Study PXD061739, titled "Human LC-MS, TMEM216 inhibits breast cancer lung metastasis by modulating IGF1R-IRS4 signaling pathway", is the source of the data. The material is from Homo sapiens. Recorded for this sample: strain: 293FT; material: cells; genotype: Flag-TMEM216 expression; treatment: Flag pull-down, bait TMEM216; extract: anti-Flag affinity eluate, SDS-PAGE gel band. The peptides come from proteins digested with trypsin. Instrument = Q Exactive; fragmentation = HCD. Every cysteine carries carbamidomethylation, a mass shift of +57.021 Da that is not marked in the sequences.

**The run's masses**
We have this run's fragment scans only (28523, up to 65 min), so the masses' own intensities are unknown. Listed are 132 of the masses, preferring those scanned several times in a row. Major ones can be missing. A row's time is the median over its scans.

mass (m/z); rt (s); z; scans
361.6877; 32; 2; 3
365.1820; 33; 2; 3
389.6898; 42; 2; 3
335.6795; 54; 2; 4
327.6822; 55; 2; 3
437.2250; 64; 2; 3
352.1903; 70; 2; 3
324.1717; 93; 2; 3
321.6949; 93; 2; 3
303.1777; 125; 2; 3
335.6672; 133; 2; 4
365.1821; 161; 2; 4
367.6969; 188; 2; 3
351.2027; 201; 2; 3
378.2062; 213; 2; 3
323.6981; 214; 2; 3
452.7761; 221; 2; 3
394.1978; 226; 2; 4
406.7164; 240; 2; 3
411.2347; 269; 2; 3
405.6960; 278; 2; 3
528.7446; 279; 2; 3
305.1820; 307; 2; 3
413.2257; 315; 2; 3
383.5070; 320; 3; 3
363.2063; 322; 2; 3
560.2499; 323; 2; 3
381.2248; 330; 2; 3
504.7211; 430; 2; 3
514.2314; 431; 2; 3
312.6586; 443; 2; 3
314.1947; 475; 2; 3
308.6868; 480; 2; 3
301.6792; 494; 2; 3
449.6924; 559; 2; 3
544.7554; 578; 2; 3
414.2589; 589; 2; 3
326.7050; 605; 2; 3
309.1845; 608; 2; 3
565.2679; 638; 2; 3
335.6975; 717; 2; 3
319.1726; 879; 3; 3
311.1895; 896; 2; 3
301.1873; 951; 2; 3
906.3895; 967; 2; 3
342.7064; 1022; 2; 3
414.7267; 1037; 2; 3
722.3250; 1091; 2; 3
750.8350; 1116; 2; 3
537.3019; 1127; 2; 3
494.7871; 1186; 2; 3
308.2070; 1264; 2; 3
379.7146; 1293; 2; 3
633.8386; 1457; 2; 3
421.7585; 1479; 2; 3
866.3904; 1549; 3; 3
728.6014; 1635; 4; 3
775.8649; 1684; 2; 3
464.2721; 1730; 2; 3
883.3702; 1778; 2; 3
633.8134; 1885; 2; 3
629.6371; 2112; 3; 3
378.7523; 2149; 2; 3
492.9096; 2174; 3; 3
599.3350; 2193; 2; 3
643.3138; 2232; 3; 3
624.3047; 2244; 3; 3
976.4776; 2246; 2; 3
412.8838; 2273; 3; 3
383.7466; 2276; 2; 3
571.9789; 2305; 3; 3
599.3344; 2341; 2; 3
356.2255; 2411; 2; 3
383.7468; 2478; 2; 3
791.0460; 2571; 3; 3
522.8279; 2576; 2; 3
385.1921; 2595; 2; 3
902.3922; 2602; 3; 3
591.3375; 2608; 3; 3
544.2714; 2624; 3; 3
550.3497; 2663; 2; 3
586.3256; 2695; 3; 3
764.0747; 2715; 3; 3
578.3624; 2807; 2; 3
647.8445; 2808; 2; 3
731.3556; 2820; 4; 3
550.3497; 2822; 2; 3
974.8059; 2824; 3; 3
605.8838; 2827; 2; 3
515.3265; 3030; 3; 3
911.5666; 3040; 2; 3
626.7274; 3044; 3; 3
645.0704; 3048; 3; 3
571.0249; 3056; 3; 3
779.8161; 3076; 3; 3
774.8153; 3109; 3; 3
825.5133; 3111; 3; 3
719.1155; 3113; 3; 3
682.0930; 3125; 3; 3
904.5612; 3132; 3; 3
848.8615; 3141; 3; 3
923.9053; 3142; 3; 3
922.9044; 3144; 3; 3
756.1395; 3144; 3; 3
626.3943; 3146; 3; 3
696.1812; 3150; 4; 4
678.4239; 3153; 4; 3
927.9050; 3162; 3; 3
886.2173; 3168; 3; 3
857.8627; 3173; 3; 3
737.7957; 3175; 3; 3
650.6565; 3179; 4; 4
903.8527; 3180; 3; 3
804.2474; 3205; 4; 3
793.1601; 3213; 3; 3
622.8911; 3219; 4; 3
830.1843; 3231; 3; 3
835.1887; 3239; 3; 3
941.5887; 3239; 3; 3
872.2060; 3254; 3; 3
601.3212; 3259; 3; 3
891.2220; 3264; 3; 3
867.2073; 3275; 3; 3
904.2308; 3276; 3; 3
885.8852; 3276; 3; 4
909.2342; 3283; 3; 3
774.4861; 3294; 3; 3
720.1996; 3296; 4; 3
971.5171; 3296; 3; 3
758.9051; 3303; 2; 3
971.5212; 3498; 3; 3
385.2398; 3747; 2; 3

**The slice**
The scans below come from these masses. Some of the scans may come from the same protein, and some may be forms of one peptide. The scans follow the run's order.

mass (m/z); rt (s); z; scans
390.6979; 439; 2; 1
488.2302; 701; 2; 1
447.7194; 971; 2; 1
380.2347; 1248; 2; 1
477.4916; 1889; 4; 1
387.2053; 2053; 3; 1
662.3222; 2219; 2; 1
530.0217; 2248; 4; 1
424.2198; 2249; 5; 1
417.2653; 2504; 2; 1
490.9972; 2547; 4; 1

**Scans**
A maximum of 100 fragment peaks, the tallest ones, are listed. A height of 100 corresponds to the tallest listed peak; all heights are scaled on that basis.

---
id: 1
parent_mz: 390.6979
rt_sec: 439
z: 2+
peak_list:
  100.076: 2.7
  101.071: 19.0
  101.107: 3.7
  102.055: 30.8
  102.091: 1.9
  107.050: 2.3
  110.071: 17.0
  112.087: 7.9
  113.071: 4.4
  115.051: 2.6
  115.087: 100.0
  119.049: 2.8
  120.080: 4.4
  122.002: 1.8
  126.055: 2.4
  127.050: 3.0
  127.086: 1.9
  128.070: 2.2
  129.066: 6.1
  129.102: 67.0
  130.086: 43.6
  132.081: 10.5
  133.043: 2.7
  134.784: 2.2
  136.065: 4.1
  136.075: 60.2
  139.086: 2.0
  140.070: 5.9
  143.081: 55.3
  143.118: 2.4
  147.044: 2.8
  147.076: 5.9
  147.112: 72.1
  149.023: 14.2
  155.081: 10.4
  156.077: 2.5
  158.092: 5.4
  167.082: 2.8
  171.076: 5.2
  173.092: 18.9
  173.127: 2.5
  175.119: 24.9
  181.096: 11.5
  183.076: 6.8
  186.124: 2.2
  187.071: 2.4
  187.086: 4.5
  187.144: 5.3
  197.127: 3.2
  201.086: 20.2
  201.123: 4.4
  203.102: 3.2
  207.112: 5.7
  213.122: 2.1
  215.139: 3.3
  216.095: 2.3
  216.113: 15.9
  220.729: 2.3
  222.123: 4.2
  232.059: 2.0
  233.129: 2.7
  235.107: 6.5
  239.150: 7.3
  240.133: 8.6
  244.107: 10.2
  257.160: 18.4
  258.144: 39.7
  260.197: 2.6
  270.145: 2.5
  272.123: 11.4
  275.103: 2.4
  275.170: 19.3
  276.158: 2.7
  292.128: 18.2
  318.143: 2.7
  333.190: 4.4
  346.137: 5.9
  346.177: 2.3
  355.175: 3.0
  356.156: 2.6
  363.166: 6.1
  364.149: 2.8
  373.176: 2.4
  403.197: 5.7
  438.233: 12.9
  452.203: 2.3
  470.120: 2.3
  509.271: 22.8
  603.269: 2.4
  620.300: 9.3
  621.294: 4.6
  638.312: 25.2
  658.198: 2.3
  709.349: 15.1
Putative peptide: AAEAYQK (high, 99%)
Peaks accounted for:
m/z 147.112: y1 +K
m/z 275.170: y2 +Q
m/z 438.233: y3 +Y
m/z 509.271: y4 +A
m/z 638.312: y5 +E
m/z 709.349: y6 +A
m/z 355.175: y6^2
m/z 143.081: b2 +AA
m/z 272.123: b3 +E
m/z 129.102: y1-H2O
m/z 130.086: y1-NH3
m/z 257.160: y2-H2O
m/z 258.144: y2-NH3
m/z 620.300: y5-H2O
m/z 346.177: y6-H2O^2
m/z 115.087: a2
m/z 173.092: int AE-CO
m/z 183.076: int AE-H2O
m/z 201.086: int AE
m/z 207.112: int AY-CO
m/z 235.107: int AY
m/z 292.128: int YQ
m/z 346.137: int EAY-H2O
m/z 363.166: int AYQ
m/z 364.149: int EAY
m/z 101.071: imm(Q)
m/z 101.107: imm(K)
m/z 102.055: imm(E)
m/z 136.075: imm(Y)

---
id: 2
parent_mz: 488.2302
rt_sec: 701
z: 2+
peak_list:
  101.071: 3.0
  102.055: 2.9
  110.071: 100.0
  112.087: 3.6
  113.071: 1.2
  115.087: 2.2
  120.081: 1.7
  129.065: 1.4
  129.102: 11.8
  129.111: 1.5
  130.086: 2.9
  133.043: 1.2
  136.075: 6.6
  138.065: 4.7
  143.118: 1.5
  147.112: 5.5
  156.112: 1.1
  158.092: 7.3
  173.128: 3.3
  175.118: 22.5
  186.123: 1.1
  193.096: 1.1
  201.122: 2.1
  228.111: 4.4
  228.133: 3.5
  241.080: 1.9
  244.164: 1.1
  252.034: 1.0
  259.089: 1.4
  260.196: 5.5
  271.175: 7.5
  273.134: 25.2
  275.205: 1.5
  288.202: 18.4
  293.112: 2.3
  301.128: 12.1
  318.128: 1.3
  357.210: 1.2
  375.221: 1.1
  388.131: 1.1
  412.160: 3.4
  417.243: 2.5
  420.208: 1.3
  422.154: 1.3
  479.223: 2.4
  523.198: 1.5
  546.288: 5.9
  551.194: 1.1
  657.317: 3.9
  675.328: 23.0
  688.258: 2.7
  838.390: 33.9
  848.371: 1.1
Putative peptide: HYEEELR (high, 99%)
Peaks accounted for:
m/z 175.118: y1 +R
m/z 288.202: y2 +L
m/z 417.243: y3 +E
m/z 546.288: y4 +E
m/z 675.328: y5 +E
m/z 838.390: y6 +Y
m/z 301.128: b2 +HY
m/z 688.258: b5 +EEE
m/z 158.092: y1-NH3
m/z 271.175: y2-NH3
m/z 657.317: y5-H2O
m/z 412.160: b3-H2O
m/z 273.134: a2
m/z 479.223: precursor-H2O^2
m/z 241.080: int EE-H2O
m/z 259.089: int EE
m/z 293.112: int YE
m/z 388.131: int EEE
m/z 422.154: int YEE
m/z 551.194: int YEEE
m/z 102.055: imm(E)
m/z 110.071: imm(H)
m/z 112.087: imm(R-NH3)
m/z 136.075: imm(Y)

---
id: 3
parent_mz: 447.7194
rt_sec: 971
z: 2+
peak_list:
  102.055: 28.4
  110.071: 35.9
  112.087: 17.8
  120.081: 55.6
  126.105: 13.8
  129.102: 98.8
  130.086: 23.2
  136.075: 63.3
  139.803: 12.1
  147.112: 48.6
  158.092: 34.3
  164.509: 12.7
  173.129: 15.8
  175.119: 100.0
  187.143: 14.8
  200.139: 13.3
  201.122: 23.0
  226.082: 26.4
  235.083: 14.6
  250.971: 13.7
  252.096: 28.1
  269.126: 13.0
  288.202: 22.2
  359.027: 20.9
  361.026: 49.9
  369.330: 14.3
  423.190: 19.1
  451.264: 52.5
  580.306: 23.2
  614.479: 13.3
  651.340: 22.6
Putative peptide: ENAEYLR (high, 98%)
Peaks accounted for:
m/z 175.119: y1 +R
m/z 288.202: y2 +L
m/z 451.264: y3 +Y
m/z 580.306: y4 +E
m/z 651.340: y5 +A
m/z 158.092: y1-NH3
m/z 226.082: b2-H2O
m/z 102.055: a1
m/z 112.087: imm(R-NH3)
m/z 136.075: imm(Y)

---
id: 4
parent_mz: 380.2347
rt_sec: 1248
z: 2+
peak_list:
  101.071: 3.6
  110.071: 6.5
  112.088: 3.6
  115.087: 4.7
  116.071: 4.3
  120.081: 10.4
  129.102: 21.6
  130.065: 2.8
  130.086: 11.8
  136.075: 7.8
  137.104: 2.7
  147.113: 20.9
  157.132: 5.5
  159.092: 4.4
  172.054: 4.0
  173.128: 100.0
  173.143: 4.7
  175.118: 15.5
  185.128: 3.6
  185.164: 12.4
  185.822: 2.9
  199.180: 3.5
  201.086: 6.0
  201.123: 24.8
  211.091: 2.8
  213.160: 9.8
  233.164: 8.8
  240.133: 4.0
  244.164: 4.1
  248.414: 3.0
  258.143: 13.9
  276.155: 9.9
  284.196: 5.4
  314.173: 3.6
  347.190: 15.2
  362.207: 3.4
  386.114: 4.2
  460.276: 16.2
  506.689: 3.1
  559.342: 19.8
Putative peptide: SLVLAEK (high, 98%)
Peaks accounted for:
m/z 147.113: y1 +K
m/z 276.155: y2 +E
m/z 347.190: y3 +A
m/z 460.276: y4 +L
m/z 559.342: y5 +V
m/z 201.123: b2 +SL
m/z 129.102: y1-H2O
m/z 130.086: y1-NH3
m/z 258.143: y2-H2O
m/z 173.128: a2
m/z 157.132: int LA-CO
m/z 185.128: int LA
m/z 185.164: int LV-CO
m/z 201.086: int AE
m/z 213.160: int LV
m/z 284.196: int VLA

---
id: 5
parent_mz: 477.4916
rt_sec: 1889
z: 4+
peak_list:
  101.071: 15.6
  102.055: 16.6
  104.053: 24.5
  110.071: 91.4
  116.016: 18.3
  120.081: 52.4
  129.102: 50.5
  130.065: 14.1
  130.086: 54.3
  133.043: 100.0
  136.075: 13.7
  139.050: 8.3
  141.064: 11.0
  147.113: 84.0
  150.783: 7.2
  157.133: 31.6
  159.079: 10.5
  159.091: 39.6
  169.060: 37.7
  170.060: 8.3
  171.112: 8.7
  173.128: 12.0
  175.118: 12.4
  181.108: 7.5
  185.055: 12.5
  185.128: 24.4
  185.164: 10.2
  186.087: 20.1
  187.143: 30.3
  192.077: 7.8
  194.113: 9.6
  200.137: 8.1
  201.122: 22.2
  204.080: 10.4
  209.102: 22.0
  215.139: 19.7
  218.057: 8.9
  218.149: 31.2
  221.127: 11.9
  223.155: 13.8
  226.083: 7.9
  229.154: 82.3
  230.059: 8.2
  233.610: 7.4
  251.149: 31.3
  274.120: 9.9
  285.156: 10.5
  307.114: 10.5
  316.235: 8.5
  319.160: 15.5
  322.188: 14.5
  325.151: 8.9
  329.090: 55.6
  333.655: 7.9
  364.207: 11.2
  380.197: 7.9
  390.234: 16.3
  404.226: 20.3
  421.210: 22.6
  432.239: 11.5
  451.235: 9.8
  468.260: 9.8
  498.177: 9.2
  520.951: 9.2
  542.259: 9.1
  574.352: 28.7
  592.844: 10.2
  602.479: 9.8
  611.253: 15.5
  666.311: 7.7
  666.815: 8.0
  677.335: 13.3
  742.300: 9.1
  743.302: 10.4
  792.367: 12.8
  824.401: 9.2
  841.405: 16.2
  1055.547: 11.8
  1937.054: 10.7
Putative peptide: EGCALAHLTLSANHLGDK (fairly high, 90%)
Peaks accounted for:
m/z 147.113: y1 +K
m/z 319.160: y3 +GD
m/z 432.239: y4 +L
m/z 285.156: y5^2 +H
m/z 841.405: y8 +SAN
m/z 421.210: y8^2
m/z 1055.547: y10 +TL
m/z 520.951: y15^3
m/z 129.102: y1-H2O
m/z 130.086: y1-NH3
m/z 666.311: y6-NH3
m/z 824.401: y8-NH3
m/z 169.060: b2-H2O
m/z 329.090: b3-H2O
m/z 102.055: a1
m/z 159.079: a2
m/z 322.188: int LAH
m/z 110.071: imm(H)
m/z 133.043: imm(C(cam))

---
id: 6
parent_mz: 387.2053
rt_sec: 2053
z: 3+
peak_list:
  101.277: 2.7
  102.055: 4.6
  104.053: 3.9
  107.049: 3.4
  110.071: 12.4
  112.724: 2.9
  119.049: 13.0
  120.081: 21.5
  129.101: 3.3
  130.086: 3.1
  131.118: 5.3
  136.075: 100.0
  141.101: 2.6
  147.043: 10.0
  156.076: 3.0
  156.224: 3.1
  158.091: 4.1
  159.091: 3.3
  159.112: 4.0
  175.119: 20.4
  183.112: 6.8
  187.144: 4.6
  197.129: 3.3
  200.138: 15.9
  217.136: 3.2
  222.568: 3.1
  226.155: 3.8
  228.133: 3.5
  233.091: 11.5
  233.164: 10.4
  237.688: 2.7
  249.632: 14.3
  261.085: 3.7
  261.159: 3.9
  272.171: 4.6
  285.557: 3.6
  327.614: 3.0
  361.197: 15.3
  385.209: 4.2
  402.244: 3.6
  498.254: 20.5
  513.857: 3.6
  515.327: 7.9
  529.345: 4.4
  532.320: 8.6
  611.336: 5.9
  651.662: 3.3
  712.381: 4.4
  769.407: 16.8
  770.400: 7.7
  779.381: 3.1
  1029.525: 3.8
Putative peptide: YNLGTIHWR (high, 99%)
Peaks accounted for:
m/z 175.119: y1 +R
m/z 361.197: y2 +W
m/z 498.254: y3 +H
m/z 249.632: y3^2
m/z 611.336: y4 +I
m/z 712.381: y5 +T
m/z 769.407: y6 +G
m/z 385.209: y6^2
m/z 158.091: y1-NH3
m/z 261.085: b2-NH3
m/z 200.138: int NL-CO
m/z 228.133: int NL
m/z 110.071: imm(H)
m/z 136.075: imm(Y)
m/z 159.091: imm(W)

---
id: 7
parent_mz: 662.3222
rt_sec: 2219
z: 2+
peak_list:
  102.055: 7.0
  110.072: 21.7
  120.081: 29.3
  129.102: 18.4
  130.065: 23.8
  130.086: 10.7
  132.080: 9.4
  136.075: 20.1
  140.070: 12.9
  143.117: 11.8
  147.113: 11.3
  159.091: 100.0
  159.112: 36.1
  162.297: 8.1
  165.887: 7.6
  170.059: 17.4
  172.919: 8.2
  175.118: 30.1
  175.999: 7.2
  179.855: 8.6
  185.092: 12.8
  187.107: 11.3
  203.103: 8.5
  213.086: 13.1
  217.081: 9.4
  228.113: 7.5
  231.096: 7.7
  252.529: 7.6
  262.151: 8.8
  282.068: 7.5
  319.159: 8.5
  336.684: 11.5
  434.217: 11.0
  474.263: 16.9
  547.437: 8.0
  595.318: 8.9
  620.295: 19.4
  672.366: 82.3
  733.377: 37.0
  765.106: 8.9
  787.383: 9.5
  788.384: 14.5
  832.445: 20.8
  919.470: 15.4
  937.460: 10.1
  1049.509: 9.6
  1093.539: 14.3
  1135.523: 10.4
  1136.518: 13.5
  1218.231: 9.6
Putative peptide: ETSSSVLWQMR (high, 99%)
Peaks accounted for:
m/z 175.118: y1 +R
m/z 434.217: y3 +QM
m/z 620.295: y4 +W
m/z 733.377: y5 +L
m/z 832.445: y6 +V
m/z 919.470: y7 +S
m/z 1093.539: y9 +SS
m/z 231.096: b2 +ET
m/z 213.086: b2-H2O
m/z 102.055: a1
m/z 203.103: a2
m/z 159.091: imm(W)

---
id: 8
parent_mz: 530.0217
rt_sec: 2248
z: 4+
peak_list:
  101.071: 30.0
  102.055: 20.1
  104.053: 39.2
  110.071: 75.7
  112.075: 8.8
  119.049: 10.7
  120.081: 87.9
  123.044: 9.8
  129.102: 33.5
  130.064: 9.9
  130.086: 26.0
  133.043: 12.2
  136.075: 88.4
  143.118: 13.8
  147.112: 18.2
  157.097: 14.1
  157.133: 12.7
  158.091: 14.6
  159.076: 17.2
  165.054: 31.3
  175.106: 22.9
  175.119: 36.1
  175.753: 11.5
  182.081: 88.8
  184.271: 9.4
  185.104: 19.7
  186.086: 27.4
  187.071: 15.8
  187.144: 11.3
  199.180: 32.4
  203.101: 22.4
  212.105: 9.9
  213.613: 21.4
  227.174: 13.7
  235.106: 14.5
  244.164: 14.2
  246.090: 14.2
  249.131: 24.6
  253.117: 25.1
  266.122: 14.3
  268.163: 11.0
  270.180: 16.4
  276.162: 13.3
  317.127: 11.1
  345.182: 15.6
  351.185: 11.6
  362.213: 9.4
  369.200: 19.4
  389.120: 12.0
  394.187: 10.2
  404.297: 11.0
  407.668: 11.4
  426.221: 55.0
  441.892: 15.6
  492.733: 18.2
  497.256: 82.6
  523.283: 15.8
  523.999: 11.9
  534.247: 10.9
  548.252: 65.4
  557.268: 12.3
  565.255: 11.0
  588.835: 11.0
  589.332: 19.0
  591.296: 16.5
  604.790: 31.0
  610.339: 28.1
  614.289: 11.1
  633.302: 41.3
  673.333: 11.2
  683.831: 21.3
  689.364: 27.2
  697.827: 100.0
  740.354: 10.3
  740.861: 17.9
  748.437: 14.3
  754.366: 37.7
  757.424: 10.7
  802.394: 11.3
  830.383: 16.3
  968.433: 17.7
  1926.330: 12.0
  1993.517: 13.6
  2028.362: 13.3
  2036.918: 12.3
Putative peptide: REEAALCHQLGELLAGHGR (high, 99%)
Peaks accounted for:
m/z 175.119: y1 +R
m/z 369.200: y3 +HG
m/z 185.104: y3^2
m/z 426.221: y4 +G
m/z 213.613: y4^2
m/z 497.256: y5 +A
m/z 249.131: y5^2
m/z 610.339: y6 +L
m/z 362.213: y7^2 +L
m/z 557.268: b5
m/z 830.383: b7 +LC
m/z 548.252: b9^2 +HQ
m/z 604.790: b10^2 +L
m/z 633.302: b11^2 +G
m/z 697.827: b12^2 +E
m/z 754.366: b13^2 +L
m/z 158.091: y1-NH3
m/z 351.185: y3-H2O
m/z 235.106: b4-NH3^2
m/z 802.394: b14-NH3^2
m/z 266.122: int AGH
m/z 101.071: imm(Q)
m/z 102.055: imm(E)
m/z 110.071: imm(H)
m/z 133.043: imm(C(cam))

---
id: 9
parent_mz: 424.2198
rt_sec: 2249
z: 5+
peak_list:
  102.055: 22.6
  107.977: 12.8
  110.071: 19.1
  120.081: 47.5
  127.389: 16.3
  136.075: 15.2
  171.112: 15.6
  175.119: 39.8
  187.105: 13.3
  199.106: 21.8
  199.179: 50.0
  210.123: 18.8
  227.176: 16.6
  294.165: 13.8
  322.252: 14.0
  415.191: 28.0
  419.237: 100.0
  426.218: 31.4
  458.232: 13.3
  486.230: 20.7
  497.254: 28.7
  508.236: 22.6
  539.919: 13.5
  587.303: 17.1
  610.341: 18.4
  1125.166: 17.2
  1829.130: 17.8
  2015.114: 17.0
Same neutral mass as scan 8, in a different charge state and at about the same time. The peaks in common include that scan's y1, y4, y5 and y6.
Putative peptide: REEAALCHQLGELLAGHGR (fairly high, 90%)
Peaks accounted for:
m/z 175.119: y1 +R
m/z 426.218: y4 +GHG
m/z 497.254: y5 +A
m/z 610.341: y6 +L
m/z 415.191: b3 +REE
m/z 486.230: b4 +A
m/z 458.232: a4
m/z 102.055: imm(E)
m/z 110.071: imm(H)

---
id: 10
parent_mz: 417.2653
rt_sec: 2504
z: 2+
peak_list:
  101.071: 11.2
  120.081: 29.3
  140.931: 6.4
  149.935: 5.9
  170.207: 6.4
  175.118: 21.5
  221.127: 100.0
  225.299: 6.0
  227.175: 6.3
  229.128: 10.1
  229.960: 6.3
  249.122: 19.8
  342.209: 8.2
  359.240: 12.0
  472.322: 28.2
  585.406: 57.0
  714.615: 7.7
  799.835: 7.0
Putative peptide: TFLLLAR (fairly high, 95%)
Peaks accounted for:
m/z 175.118: y1 +R
m/z 359.240: y3 +LA
m/z 472.322: y4 +L
m/z 585.406: y5 +L
m/z 249.122: b2 +TF
m/z 229.128: y2-NH3
m/z 342.209: y3-NH3
m/z 221.127: a2
m/z 227.175: int LL
m/z 120.081: imm(F)

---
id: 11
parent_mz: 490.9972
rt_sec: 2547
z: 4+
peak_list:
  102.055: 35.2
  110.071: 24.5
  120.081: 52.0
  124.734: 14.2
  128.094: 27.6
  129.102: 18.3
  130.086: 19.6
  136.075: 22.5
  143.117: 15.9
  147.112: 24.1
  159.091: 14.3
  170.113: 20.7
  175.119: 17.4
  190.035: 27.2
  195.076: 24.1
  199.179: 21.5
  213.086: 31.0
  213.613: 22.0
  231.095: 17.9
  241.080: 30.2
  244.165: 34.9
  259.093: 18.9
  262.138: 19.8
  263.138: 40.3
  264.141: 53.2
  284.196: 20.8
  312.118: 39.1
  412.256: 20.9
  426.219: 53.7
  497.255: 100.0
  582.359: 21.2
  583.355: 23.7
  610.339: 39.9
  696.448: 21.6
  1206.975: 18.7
Against scan 8, this peptide measures about 156.10 Da lighter. Recurring here: that scan's y1, y4, y4^2, y5 and y6.
Putative peptide: EEAALCHQLGELLAGHGR (fairly high, 90%)
Peaks accounted for:
m/z 175.119: y1 +R
m/z 426.219: y4 +GHG
m/z 213.613: y4^2
m/z 497.255: y5 +A
m/z 610.339: y6 +L
m/z 259.093: b2 +EE
m/z 241.080: b2-H2O
m/z 312.118: b3-H2O
m/z 102.055: a1
m/z 231.095: a2
m/z 110.071: imm(H)

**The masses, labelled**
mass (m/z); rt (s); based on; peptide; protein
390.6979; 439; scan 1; AAEAYQK; TONSL
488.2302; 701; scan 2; HYEEELR; TONSL
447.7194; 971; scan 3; ENAEYLR; BRF1 (or a close relative)
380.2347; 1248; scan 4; SLVLAEK; MDN1
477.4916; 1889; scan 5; EGCALAHLTLSANHLGDK; TONSL
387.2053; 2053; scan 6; YNLGTIHWR; TONSL
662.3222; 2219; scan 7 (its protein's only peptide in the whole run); ETSSSVLWQMR; INTS2 (rests on one peptide)
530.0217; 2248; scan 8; REEAALCHQLGELLAGHGR; TONSL
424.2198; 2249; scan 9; REEAALCHQLGELLAGHGR; TONSL
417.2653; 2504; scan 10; TFLLLAR; BRF1
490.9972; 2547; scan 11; EEAALCHQLGELLAGHGR; TONSL

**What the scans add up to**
- Scans 1, 2, 5, 6, 8, 9 and 11: 6 peptides of Tonsoku-like protein (TONSL, Q96HA7). These scans cover residues 24-42, 206-214, 330-336, 374-380 and 1246-1263 of its 1378 residues.
- Scans 3 and 10: 2 peptides of Transcription factor IIIB 90 kDa subunit (BRF1, Q92994). These scans cover residues 166-172 and 477-483 of its 677 residues. 1 of the peptides could also come from a close relative.